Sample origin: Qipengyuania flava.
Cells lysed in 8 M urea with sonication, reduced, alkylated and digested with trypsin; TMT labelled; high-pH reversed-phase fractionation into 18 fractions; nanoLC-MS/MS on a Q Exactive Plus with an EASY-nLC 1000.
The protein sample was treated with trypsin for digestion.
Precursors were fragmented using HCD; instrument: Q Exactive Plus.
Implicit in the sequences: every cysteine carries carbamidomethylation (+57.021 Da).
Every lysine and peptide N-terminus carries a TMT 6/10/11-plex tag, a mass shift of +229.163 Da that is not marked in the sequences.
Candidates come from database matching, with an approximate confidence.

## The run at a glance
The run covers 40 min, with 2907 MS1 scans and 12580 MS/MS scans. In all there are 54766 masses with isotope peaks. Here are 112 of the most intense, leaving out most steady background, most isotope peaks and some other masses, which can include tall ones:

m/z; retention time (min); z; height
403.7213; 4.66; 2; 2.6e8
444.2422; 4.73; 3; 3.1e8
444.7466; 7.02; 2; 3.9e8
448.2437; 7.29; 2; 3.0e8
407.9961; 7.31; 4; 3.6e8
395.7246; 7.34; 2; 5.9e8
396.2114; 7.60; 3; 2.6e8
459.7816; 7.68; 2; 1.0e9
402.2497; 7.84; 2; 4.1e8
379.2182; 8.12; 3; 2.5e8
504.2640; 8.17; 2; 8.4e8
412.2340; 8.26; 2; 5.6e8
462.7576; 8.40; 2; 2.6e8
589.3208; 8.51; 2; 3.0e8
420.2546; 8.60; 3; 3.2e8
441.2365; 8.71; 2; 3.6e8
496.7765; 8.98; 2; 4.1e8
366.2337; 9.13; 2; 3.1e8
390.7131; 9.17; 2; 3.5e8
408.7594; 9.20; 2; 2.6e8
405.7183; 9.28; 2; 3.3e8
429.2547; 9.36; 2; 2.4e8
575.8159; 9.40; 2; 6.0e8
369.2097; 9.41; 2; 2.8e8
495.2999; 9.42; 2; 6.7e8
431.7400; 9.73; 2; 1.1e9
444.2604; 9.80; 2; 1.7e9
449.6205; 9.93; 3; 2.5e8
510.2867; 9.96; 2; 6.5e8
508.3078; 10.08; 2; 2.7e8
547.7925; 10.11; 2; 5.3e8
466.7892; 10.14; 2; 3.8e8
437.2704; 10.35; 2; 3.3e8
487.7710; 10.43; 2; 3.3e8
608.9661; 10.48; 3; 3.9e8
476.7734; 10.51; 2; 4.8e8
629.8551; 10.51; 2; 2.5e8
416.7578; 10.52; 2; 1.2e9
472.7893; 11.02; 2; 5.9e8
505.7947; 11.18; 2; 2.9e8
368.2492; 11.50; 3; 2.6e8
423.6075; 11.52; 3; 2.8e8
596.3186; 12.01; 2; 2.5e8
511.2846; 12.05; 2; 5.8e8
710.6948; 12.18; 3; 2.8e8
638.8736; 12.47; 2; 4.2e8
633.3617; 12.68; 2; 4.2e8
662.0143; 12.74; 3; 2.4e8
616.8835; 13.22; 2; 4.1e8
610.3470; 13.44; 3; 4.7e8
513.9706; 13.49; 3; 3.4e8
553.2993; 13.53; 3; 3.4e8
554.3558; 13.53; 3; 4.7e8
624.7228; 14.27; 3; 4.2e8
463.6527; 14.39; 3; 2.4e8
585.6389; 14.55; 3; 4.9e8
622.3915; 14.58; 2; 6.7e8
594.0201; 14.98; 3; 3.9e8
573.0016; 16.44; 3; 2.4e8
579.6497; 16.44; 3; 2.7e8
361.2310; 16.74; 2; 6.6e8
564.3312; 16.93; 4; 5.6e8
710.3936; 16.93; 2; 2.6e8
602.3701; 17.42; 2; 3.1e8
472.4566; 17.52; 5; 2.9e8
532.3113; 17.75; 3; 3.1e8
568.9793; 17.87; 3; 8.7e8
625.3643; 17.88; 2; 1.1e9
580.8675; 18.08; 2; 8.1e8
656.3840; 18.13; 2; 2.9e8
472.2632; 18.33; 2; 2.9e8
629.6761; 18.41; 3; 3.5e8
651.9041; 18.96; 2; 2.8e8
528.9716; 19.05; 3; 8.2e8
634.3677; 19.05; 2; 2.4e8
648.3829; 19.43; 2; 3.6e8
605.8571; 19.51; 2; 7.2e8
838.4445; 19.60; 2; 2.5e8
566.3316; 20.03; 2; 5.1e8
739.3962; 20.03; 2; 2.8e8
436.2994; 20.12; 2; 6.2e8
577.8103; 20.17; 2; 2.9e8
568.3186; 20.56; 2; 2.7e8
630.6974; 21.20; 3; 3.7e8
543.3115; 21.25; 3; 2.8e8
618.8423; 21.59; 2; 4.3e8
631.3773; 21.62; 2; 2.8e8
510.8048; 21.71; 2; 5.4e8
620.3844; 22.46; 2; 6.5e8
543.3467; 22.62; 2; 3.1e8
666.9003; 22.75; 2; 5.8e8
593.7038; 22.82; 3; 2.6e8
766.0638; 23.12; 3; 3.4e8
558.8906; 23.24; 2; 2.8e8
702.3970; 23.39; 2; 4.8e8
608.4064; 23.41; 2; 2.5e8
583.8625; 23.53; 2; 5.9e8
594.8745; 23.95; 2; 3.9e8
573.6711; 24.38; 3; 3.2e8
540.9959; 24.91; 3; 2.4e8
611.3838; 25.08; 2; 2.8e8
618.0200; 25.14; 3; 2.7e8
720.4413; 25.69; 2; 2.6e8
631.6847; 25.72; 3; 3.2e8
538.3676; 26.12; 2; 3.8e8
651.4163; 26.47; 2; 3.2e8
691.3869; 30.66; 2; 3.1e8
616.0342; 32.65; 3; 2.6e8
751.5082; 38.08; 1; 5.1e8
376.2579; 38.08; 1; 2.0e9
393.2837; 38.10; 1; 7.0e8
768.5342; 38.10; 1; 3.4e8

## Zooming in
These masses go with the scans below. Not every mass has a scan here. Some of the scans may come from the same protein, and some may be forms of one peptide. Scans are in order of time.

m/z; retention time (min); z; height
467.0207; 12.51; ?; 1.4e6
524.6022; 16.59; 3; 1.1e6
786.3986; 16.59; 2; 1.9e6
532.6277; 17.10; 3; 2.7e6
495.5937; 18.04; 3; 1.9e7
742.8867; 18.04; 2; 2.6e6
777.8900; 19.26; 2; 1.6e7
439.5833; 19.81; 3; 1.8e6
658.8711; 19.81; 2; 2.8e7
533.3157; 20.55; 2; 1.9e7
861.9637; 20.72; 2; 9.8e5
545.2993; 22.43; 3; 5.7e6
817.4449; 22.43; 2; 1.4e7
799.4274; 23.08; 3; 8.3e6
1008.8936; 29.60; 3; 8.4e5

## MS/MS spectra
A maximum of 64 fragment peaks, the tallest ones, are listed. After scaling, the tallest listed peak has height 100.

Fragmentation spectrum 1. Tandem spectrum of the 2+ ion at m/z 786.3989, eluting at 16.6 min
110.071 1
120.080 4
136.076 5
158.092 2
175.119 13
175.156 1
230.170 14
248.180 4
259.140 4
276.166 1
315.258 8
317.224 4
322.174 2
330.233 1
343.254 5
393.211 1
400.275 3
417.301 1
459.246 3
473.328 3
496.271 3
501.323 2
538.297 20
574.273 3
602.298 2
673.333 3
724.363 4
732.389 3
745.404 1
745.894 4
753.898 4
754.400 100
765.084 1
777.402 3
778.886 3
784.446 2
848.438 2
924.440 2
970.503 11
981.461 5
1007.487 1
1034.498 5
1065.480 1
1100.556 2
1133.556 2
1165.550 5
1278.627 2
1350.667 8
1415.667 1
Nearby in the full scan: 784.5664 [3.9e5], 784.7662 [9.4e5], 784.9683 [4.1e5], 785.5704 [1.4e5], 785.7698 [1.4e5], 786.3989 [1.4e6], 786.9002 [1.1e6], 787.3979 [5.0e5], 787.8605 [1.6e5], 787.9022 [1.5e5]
Candidate sequences: {"LGTM[Oxidation]AEADYVTR": 0.99}
From: Peptidylprolyl isomerase (D0Y83_05530, A0A5P6N9Z8, Qipengyuania flava)
Ion assignments: [(754.400, "precursor-CH4SO(2+)"), (538.297, "y4"), (230.170, "intact tag"), (175.119, "y1"), (970.503, "b8-CH4SO"), (315.258, "a1"), (136.076, "imm. Y"), (343.254, "b1"), (1165.550, "y11-CH4SO"), (1034.498, "b8"), (259.140, "y2-NH3"), (724.363, "y6"), (473.328, "a3"), (400.275, "b2"), (501.323, "b3"), (848.438, "b6"), (158.092, "y1-NH3"), (1278.627, "b10-H2O"), (924.440, "y8"), (276.166, "y2")]

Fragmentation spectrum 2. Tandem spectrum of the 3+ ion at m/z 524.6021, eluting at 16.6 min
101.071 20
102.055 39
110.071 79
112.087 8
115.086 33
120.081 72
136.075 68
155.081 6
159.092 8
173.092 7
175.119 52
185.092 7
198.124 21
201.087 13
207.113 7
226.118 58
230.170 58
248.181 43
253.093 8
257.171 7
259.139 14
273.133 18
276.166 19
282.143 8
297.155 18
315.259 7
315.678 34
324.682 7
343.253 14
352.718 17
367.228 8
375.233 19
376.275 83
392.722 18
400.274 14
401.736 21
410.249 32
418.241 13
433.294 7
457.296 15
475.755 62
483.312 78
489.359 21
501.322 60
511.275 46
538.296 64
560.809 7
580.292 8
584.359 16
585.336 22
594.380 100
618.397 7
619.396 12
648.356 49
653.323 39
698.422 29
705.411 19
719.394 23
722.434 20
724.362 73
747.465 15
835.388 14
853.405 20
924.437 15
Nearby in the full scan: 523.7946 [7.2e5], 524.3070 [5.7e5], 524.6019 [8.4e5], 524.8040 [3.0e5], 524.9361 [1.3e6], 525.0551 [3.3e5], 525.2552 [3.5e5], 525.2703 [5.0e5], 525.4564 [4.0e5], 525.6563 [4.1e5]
Same neutral mass as scan 1, at another charge and at about the same time. Recurring here: that scan's b1, b2, b3, y1, y2, y4, y6 and y8.
Candidate sequences: {"LGTM[Oxidation]AEADYVTR": 0.99}
From: Peptidylprolyl isomerase (D0Y83_05530, A0A5P6N9Z8, Qipengyuania flava)
Ion assignments: [(483.312, "b3-H2O"), (724.362, "y6"), (136.075, "imm. Y"), (538.296, "y4"), (501.322, "b3"), (230.170, "intact tag"), (175.119, "y1"), (648.356, "b4"), (102.055, "imm. E"), (653.323, "y5"), (719.394, "b5"), (853.405, "y7"), (375.233, "y3"), (276.166, "y2"), (584.359, "b4-CH4SO"), (924.437, "y8"), (343.253, "b1"), (259.139, "y2-NH3"), (835.388, "y7-H2O"), (400.274, "b2"), (112.087, "imm. R-NH3"), (315.259, "a1")]

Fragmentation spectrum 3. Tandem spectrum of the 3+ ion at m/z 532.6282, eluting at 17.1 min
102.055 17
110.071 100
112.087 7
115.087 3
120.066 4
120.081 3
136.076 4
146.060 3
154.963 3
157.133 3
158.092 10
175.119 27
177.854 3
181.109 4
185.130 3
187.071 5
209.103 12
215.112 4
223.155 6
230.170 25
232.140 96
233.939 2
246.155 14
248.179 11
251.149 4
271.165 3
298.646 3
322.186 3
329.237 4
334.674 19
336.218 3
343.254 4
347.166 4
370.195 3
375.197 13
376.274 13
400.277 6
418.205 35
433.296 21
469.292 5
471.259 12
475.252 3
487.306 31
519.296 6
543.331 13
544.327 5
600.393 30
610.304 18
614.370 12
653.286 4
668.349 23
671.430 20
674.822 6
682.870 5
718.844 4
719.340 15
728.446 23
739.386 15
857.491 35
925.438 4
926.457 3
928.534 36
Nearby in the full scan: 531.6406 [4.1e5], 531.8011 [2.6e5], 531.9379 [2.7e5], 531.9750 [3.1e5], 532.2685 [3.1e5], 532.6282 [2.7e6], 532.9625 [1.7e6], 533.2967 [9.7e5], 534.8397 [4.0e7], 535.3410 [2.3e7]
Candidate sequences: {"VASLAGEAHIADGR": 0.99}
From: Translocation and assembly module TamB C-terminal domain-containing protein (D0Y83_04980, A0A5P6N9N8, Qipengyuania flava)
Ion assignments: [(110.071, "imm. H"), (232.140, "y2"), (928.534, "b8"), (418.205, "y4"), (857.491, "b7"), (487.306, "b3"), (600.393, "b4"), (175.119, "y1"), (230.170, "intact tag"), (668.349, "y6"), (728.446, "b6"), (671.430, "b5"), (334.674, "y6(2+)"), (102.055, "imm. E"), (739.386, "y7"), (209.103, "internal-AH"), (158.092, "y1-NH3"), (112.087, "imm. R-NH3"), (400.277, "b2"), (223.155, "internal-HI-CO"), (469.292, "b3-H2O"), (187.071, "internal-GE"), (682.870, "b12(2+)"), (347.166, "y3"), (925.438, "y9"), (251.149, "internal-HI"), (215.112, "y2-NH3"), (329.237, "b1"), (181.109, "internal-AH-CO"), (370.195, "y7(2+)"), (322.186, "internal-AHI"), (157.133, "internal-LA-CO"), (185.130, "internal-LA")]

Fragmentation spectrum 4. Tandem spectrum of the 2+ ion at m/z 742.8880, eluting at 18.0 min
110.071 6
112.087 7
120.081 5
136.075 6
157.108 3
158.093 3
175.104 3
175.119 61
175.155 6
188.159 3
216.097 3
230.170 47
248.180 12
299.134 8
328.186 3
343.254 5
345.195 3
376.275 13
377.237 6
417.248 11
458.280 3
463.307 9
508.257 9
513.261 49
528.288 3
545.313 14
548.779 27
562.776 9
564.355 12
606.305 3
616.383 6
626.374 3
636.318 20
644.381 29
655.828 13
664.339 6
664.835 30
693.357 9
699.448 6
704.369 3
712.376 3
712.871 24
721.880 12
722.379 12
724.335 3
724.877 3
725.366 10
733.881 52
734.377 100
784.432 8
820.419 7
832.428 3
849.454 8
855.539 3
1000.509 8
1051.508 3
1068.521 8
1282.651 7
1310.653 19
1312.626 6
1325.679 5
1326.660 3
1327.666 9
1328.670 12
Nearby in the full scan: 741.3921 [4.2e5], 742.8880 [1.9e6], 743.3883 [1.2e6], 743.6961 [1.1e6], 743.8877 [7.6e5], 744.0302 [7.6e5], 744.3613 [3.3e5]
Candidate sequences: {"FSGDRFEIER": 0.98}
From: Translocation and assembly module TamB C-terminal domain-containing protein (D0Y83_04980, A0A5P6N9N8, Qipengyuania flava)
Ion assignments: [(734.377, "precursor-NH3(2+)"), (175.119, "y1"), (733.881, "precursor-H2O(2+)"), (230.170, "intact tag"), (636.318, "b4"), (1310.653, "b9"), (655.828, "b9(2+)"), (417.248, "y3"), (693.357, "y5"), (849.454, "y6"), (1068.521, "b7"), (1282.651, "a9"), (112.087, "imm. R-NH3"), (377.237, "b1"), (120.081, "imm. F"), (157.108, "y1-H2O"), (832.428, "y6-NH3"), (1051.508, "b7-NH3"), (158.093, "y1-NH3")]

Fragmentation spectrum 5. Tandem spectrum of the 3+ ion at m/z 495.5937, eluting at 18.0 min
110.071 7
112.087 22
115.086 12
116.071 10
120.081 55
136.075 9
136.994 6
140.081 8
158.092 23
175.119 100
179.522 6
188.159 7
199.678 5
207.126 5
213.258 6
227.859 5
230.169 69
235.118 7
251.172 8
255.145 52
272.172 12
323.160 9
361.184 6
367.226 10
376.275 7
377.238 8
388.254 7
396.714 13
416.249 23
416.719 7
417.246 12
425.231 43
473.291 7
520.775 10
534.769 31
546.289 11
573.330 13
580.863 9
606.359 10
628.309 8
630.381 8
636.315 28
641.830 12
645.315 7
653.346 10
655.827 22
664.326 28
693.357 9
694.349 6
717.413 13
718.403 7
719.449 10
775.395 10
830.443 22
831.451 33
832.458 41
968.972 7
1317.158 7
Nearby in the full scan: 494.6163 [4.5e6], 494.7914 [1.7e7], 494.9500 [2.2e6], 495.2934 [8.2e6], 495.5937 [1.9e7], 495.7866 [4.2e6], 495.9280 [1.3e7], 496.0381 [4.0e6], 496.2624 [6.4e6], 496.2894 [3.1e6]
Same neutral mass as scan 4, at another charge and at about the same time. Shared peaks include scan 4's b1, b4, b9(2+), y1, y3 and y5.
Candidate sequences: {"FSGDRFEIER": 0.99}
From: Translocation and assembly module TamB C-terminal domain-containing protein (D0Y83_04980, A0A5P6N9N8, Qipengyuania flava)
Ion assignments: [(175.119, "y1"), (230.169, "intact tag"), (120.081, "imm. F"), (425.231, "y6(2+)"), (831.451, "y6-H2O"), (534.769, "b7(2+)"), (636.315, "b4"), (158.092, "y1-NH3"), (655.827, "b9(2+)"), (112.087, "imm. R-NH3"), (396.714, "b5(2+)"), (417.246, "y3"), (546.289, "y4"), (775.395, "b5-NH3"), (693.357, "y5"), (377.238, "b1"), (416.719, "y6-NH3(2+)")]

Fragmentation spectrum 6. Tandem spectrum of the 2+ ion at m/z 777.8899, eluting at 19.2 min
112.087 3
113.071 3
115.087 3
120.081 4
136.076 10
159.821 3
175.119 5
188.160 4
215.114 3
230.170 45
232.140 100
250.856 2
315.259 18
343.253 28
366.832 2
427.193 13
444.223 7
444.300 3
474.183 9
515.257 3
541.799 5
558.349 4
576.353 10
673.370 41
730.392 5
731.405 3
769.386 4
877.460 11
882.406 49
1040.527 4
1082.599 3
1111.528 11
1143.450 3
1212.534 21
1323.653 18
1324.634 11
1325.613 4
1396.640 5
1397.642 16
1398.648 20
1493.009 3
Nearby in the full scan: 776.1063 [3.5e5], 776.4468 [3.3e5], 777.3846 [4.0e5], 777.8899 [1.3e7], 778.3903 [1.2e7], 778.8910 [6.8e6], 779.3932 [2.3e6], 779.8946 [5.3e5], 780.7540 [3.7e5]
Candidate sequences: {"ITGGN[Deamidated]GFYAPDGR": 0.99}
From: Translocation and assembly module TamB C-terminal domain-containing protein (D0Y83_04980, A0A5P6N9N8, Qipengyuania flava)
Ion assignments: [(232.140, "y2"), (882.406, "y8"), (230.170, "intact tag"), (673.370, "b5"), (343.253, "b1"), (1212.534, "y12"), (1323.653, "b11"), (315.259, "a1"), (427.193, "y4-NH3"), (877.460, "b7"), (136.076, "imm. Y"), (444.223, "y4"), (730.392, "b6"), (175.119, "y1"), (1040.527, "b8"), (769.386, "precursor-NH3(2+)"), (120.081, "imm. F"), (558.349, "b4"), (215.114, "y2-NH3"), (515.257, "y5"), (112.087, "imm. R-NH3"), (444.300, "b2")]

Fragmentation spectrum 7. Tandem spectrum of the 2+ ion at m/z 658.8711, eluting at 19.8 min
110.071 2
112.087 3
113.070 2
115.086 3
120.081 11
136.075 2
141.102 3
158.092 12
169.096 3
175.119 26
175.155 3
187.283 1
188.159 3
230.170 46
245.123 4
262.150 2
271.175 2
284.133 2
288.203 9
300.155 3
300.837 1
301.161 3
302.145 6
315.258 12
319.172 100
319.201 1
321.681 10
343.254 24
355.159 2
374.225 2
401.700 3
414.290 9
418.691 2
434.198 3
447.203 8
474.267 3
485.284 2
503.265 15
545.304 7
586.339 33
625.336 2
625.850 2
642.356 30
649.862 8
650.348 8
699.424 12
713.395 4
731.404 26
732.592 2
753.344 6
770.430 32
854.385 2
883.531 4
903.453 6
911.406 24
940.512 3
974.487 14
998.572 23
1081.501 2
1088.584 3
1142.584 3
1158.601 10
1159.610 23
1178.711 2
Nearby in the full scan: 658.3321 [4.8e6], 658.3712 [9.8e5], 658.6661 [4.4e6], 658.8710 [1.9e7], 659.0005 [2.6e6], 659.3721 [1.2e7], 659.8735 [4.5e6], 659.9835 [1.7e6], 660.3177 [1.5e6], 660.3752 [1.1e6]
Candidate sequences: {"LAGDLAIDGSR": 0.99}
From: Translocation and assembly module TamB C-terminal domain-containing protein (D0Y83_04980, A0A5P6N9N8, Qipengyuania flava)
Ion assignments: [(319.172, "y3"), (230.170, "intact tag"), (586.339, "b4"), (731.404, "y7"), (175.119, "y1"), (343.254, "b1"), (998.572, "b8"), (974.487, "y10"), (315.258, "a1"), (699.424, "b5"), (158.092, "y1-NH3"), (414.290, "b2"), (649.862, "precursor-H2O(2+)"), (903.453, "y9"), (302.145, "y3-NH3"), (245.123, "y2-NH3"), (713.395, "y7-H2O"), (112.087, "imm. R-NH3"), (301.161, "y3-H2O"), (434.198, "y4"), (300.155, "internal-DLA"), (262.150, "y2")]

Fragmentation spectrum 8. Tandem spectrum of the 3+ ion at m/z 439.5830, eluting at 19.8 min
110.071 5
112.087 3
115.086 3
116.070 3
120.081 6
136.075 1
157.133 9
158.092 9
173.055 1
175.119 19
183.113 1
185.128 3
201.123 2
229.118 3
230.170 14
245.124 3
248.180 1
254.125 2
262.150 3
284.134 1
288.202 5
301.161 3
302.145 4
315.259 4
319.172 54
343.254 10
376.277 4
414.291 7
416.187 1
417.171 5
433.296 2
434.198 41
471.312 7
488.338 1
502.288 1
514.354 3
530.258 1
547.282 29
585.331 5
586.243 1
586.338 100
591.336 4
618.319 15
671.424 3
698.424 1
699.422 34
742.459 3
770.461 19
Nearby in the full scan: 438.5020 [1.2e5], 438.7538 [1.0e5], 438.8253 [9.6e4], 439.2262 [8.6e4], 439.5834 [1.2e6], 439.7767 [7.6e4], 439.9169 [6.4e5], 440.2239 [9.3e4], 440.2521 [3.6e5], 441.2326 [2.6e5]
Same neutral mass as scan 7, at another charge and at about the same time. Recurring here: scan 7's b1, b2, b4, b5, y1, y2, y3 and y4.
Candidate sequences: {"LAGDLAIDGSR": 0.99}
From: Translocation and assembly module TamB C-terminal domain-containing protein (D0Y83_04980, A0A5P6N9N8, Qipengyuania flava)
Ion assignments: [(586.338, "b4"), (319.172, "y3"), (434.198, "y4"), (699.422, "b5"), (547.282, "y5"), (770.461, "b6"), (175.119, "y1"), (618.319, "y6"), (230.170, "intact tag"), (343.254, "b1"), (157.133, "internal-LA-CO"), (158.092, "y1-NH3"), (414.291, "b2"), (471.312, "b3"), (417.171, "y4-NH3"), (302.145, "y3-NH3"), (315.259, "a1"), (245.124, "y2-NH3"), (301.161, "y3-H2O"), (671.424, "a5"), (229.118, "internal-DL"), (185.128, "internal-LA"), (262.150, "y2"), (112.087, "imm. R-NH3"), (201.123, "internal-DL-CO"), (173.055, "internal-GD"), (416.187, "y4-H2O"), (530.258, "y5-NH3")]

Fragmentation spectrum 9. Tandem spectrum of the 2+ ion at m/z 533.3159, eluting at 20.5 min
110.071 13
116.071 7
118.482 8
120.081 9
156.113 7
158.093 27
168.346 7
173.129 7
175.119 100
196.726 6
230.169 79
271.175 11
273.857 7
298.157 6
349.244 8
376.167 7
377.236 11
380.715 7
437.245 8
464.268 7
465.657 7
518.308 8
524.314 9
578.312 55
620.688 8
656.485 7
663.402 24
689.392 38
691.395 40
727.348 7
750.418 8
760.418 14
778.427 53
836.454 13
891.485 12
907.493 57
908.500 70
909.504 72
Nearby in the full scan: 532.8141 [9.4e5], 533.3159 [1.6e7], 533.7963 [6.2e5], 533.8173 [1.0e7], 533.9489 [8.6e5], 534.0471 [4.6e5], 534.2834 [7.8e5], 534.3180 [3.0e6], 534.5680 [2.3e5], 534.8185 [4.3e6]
Candidate sequences: {"FSNLSLR": 0.99}
From: Translocation and assembly module TamB C-terminal domain-containing protein (D0Y83_04980, A0A5P6N9N8, Qipengyuania flava)
Ion assignments: [(175.119, "y1"), (230.169, "intact tag"), (578.312, "b3"), (778.427, "b5"), (691.395, "b4"), (689.392, "y6"), (158.093, "y1-NH3"), (663.402, "a4"), (760.418, "b5-H2O"), (271.175, "y2-NH3"), (377.236, "b1"), (524.314, "precursor-H2O(2+)"), (120.081, "imm. F"), (349.244, "a1"), (464.268, "b2")]

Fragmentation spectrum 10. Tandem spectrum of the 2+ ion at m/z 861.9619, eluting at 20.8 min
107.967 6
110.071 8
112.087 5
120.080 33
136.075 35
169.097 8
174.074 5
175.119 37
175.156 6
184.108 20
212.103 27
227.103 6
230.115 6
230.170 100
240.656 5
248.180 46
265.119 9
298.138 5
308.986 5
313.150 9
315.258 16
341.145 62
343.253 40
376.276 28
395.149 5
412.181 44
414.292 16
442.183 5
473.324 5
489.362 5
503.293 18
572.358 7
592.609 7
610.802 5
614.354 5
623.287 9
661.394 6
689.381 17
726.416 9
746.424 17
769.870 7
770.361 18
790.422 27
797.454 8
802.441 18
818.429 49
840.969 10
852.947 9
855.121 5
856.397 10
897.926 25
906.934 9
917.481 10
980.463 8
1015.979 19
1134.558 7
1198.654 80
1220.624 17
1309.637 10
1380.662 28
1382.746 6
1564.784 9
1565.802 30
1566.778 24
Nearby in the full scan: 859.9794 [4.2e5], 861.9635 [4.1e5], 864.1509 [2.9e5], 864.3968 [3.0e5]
Candidate sequences: {"LAGTYGEGIELQSR": 0.75, "none of these": 0.25}
From: Translocation and assembly module TamB C-terminal domain-containing protein (D0Y83_04980, A0A5P6N9N8, Qipengyuania flava), if the peptide is right
Ion assignments: [(230.170, "intact tag"), (343.253, "b1"), (175.119, "y1"), (136.075, "imm. Y"), (1380.662, "y13"), (212.103, "internal-AGT-H2O"), (802.441, "y7"), (503.293, "y4"), (1220.624, "b10"), (414.292, "b2"), (315.258, "a1"), (1309.637, "y12"), (852.947, "precursor-H2O(2+)"), (572.358, "b4"), (230.115, "internal-AGT"), (112.087, "imm. R-NH3")]

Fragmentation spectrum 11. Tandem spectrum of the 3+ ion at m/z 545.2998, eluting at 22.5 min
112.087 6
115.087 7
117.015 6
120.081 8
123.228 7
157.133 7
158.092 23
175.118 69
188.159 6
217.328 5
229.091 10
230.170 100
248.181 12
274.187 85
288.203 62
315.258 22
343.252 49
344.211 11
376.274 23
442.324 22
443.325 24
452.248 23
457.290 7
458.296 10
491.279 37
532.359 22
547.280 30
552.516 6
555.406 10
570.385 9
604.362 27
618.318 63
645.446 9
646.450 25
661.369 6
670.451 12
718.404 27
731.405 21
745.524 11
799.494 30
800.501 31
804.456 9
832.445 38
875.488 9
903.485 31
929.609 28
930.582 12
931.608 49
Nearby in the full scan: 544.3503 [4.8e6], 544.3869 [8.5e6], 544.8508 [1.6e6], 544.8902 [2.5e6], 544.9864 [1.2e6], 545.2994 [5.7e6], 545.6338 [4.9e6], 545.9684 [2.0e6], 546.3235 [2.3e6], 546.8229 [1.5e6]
Candidate sequences: {"NFLGGNALAASDVR": 0.99}
From: Translocation and assembly module TamB C-terminal domain-containing protein (D0Y83_04980, A0A5P6N9N8, Qipengyuania flava)
Ion assignments: [(230.170, "intact tag"), (274.187, "y2"), (175.118, "y1"), (618.318, "y6"), (832.445, "b6"), (491.279, "b2"), (903.485, "b7"), (547.280, "y5"), (604.362, "b3"), (718.404, "b5"), (158.092, "y1-NH3"), (731.405, "y7"), (344.211, "b1"), (229.091, "internal-GGN"), (875.488, "a7"), (804.456, "a6"), (120.081, "imm. F"), (112.087, "imm. R-NH3")]

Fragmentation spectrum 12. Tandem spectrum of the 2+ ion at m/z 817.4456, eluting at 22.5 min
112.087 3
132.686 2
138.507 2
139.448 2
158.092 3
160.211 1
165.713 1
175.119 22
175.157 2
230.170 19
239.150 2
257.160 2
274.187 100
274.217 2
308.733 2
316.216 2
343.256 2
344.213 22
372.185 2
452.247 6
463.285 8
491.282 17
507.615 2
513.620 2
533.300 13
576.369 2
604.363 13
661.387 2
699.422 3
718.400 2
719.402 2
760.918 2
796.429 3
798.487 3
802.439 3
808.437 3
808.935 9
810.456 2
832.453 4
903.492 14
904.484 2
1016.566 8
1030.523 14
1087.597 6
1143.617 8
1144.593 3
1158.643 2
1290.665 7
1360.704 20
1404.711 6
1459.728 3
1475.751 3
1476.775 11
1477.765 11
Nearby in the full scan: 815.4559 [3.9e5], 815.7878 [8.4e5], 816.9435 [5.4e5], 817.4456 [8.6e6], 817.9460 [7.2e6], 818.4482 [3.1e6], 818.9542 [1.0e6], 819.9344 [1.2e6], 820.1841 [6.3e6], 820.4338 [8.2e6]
Same neutral mass as scan 11, at another charge and at about the same time. Recurring here: that scan's b1, b2, b3, b5, b6, b7, y1 and y2.
Candidate sequences: {"NFLGGNALAASDVR": 0.99}
From: Translocation and assembly module TamB C-terminal domain-containing protein (D0Y83_04980, A0A5P6N9N8, Qipengyuania flava)
Ion assignments: [(274.187, "y2"), (344.213, "b1"), (175.119, "y1"), (1360.704, "b12"), (230.170, "intact tag"), (491.282, "b2"), (1030.523, "y11"), (903.492, "b7"), (604.363, "b3"), (808.935, "precursor-NH3(2+)"), (463.285, "a2"), (1143.617, "y12"), (1016.566, "b8"), (1290.665, "y13"), (1087.597, "b9"), (832.453, "b6"), (158.092, "y1-NH3"), (808.437, "precursor-H2O(2+)"), (802.439, "y8"), (112.087, "imm. R-NH3"), (257.160, "y2-NH3"), (1158.643, "b10"), (661.387, "b4"), (576.369, "a3"), (316.216, "a1"), (718.400, "b5"), (372.185, "y3-NH3")]

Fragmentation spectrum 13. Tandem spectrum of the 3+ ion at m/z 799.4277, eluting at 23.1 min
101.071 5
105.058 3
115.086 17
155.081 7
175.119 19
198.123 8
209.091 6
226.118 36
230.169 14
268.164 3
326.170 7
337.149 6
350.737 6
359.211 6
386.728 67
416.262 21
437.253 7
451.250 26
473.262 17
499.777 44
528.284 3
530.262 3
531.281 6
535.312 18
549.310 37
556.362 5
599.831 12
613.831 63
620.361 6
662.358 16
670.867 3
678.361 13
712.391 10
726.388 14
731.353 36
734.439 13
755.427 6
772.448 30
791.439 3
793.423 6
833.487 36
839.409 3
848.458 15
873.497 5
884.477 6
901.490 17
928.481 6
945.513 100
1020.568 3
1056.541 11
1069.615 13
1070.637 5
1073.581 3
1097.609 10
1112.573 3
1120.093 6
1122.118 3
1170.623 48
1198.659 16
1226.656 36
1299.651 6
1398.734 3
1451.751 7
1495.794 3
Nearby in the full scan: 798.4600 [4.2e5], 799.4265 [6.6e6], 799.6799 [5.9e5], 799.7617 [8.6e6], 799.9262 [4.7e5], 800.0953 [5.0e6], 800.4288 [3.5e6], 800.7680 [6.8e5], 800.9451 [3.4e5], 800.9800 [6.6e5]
Candidate sequences: {"RITGDEPVEPQPGLFDQLR": 0.99}
From: Translocation and assembly module TamB C-terminal domain-containing protein (D0Y83_04980, A0A5P6N9N8, Qipengyuania flava)
Ion assignments: [(945.513, "y8"), (386.728, "b5(2+)"), (613.831, "b9(2+)"), (1170.623, "y10"), (499.777, "b7(2+)"), (549.310, "b8(2+)"), (1226.656, "b9"), (226.118, "internal-PQ"), (772.448, "b5"), (451.250, "b6(2+)"), (416.262, "y3"), (175.119, "y1"), (901.490, "b6"), (473.262, "y8(2+)"), (662.358, "b10(2+)"), (1198.659, "a9"), (848.458, "y7"), (230.169, "intact tag"), (726.388, "b11(2+)"), (1069.615, "a8"), (678.361, "y5"), (1056.541, "y9-NH3"), (1097.609, "b8"), (198.123, "internal-PQ-CO"), (155.081, "internal-PG"), (1451.751, "b11"), (326.170, "internal-EPV"), (793.423, "precursor-H2O(3+)"), (755.427, "b5-NH3"), (531.281, "y4"), (928.481, "y8-NH3"), (873.497, "a6"), (101.071, "imm. Q"), (1073.581, "y9"), (791.439, "y6"), (528.284, "y9-H2O(2+)"), (1398.734, "y12"), (530.262, "internal-PGLFD"), (268.164, "internal-PGL"), (1495.794, "y13")]

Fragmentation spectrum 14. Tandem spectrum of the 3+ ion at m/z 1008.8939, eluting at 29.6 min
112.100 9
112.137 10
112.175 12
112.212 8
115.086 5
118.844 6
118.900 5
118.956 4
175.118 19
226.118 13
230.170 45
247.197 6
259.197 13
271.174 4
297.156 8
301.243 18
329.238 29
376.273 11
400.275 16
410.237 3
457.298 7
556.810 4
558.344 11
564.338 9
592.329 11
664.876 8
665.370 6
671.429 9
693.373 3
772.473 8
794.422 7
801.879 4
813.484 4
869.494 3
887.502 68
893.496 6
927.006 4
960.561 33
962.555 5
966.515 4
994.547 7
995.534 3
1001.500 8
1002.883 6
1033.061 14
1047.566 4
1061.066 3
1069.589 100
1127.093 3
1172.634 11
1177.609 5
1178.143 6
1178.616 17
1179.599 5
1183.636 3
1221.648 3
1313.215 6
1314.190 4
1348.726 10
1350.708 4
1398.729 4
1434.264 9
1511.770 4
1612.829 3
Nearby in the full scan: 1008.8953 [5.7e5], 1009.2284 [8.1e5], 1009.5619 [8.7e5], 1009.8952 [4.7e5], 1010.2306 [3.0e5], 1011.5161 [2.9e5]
Candidate sequences: {"VAGTLTDPQALVTAERPDFGIGLANLR": 0.99}
From: Translocation and assembly module TamB C-terminal domain-containing protein (D0Y83_04980, A0A5P6N9N8, Qipengyuania flava)
Ion assignments: [(1069.589, "y20(2+)"), (887.502, "b7"), (230.170, "intact tag"), (960.561, "y9"), (329.238, "b1"), (175.118, "y1"), (301.243, "a1"), (400.275, "b2"), (1033.061, "b18(2+)"), (226.118, "internal-PQ"), (1172.634, "y11"), (558.344, "b4"), (1348.726, "y26(2+)"), (671.429, "b5"), (772.473, "b6"), (664.876, "y12(2+)"), (297.156, "internal-PQA"), (457.298, "b3"), (1313.215, "y25(2+)"), (1002.883, "precursor-H2O(3+)"), (1177.609, "y22(2+)"), (813.484, "y8"), (927.006, "b16(2+)"), (271.174, "y2-NH3"), (1511.770, "y14-NH3"), (1183.636, "b10"), (1061.066, "y20-NH3(2+)"), (410.237, "internal-PQAL"), (1612.829, "y15-NH3"), (1127.093, "y21(2+)"), (869.494, "b7-H2O")]

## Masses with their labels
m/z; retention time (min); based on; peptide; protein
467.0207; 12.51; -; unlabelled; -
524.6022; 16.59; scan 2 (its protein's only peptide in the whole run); LGTM[Oxidation]AEADYVTR; Peptidylprolyl isomerase (A0A5P6N9Z8) (rests on one peptide)
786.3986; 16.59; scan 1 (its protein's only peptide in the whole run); LGTM[Oxidation]AEADYVTR; Peptidylprolyl isomerase (A0A5P6N9Z8) (rests on one peptide)
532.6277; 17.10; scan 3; VASLAGEAHIADGR; Translocation and assembly module TamB C-terminal domain-containing protein (A0A5P6N9N8)
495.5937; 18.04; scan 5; FSGDRFEIER; Translocation and assembly module TamB C-terminal domain-containing protein (A0A5P6N9N8)
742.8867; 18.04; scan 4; FSGDRFEIER; Translocation and assembly module TamB C-terminal domain-containing protein (A0A5P6N9N8)
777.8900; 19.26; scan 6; ITGGN[Deamidated]GFYAPDGR; Translocation and assembly module TamB C-terminal domain-containing protein (A0A5P6N9N8)
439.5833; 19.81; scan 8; LAGDLAIDGSR; Translocation and assembly module TamB C-terminal domain-containing protein (A0A5P6N9N8)
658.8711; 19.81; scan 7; LAGDLAIDGSR; Translocation and assembly module TamB C-terminal domain-containing protein (A0A5P6N9N8)
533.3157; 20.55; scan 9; FSNLSLR; Translocation and assembly module TamB C-terminal domain-containing protein (A0A5P6N9N8)
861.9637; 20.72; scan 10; LAGTYGEGIELQSR (uncertain); Translocation and assembly module TamB C-terminal domain-containing protein (A0A5P6N9N8), if the peptide is right
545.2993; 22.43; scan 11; NFLGGNALAASDVR; Translocation and assembly module TamB C-terminal domain-containing protein (A0A5P6N9N8)
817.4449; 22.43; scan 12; NFLGGNALAASDVR; Translocation and assembly module TamB C-terminal domain-containing protein (A0A5P6N9N8)
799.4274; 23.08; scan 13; RITGDEPVEPQPGLFDQLR; Translocation and assembly module TamB C-terminal domain-containing protein (A0A5P6N9N8)
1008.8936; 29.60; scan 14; VAGTLTDPQALVTAERPDFGIGLANLR; Translocation and assembly module TamB C-terminal domain-containing protein (A0A5P6N9N8)

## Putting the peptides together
- Scans 3, 4, 5, 6, 7, 8, 9, 11, 12, 13 and 14: 8 peptides of Translocation and assembly module TamB C-terminal domain-containing protein (D0Y83_04980, A0A5P6N9N8, Qipengyuania flava). These scans cover residues 167-180, 437-447, 529-542, 551-557, 563-575, 594-620, 1041-1050 and 1150-1168 of its 1402 residues. Scan 10 may belong here too.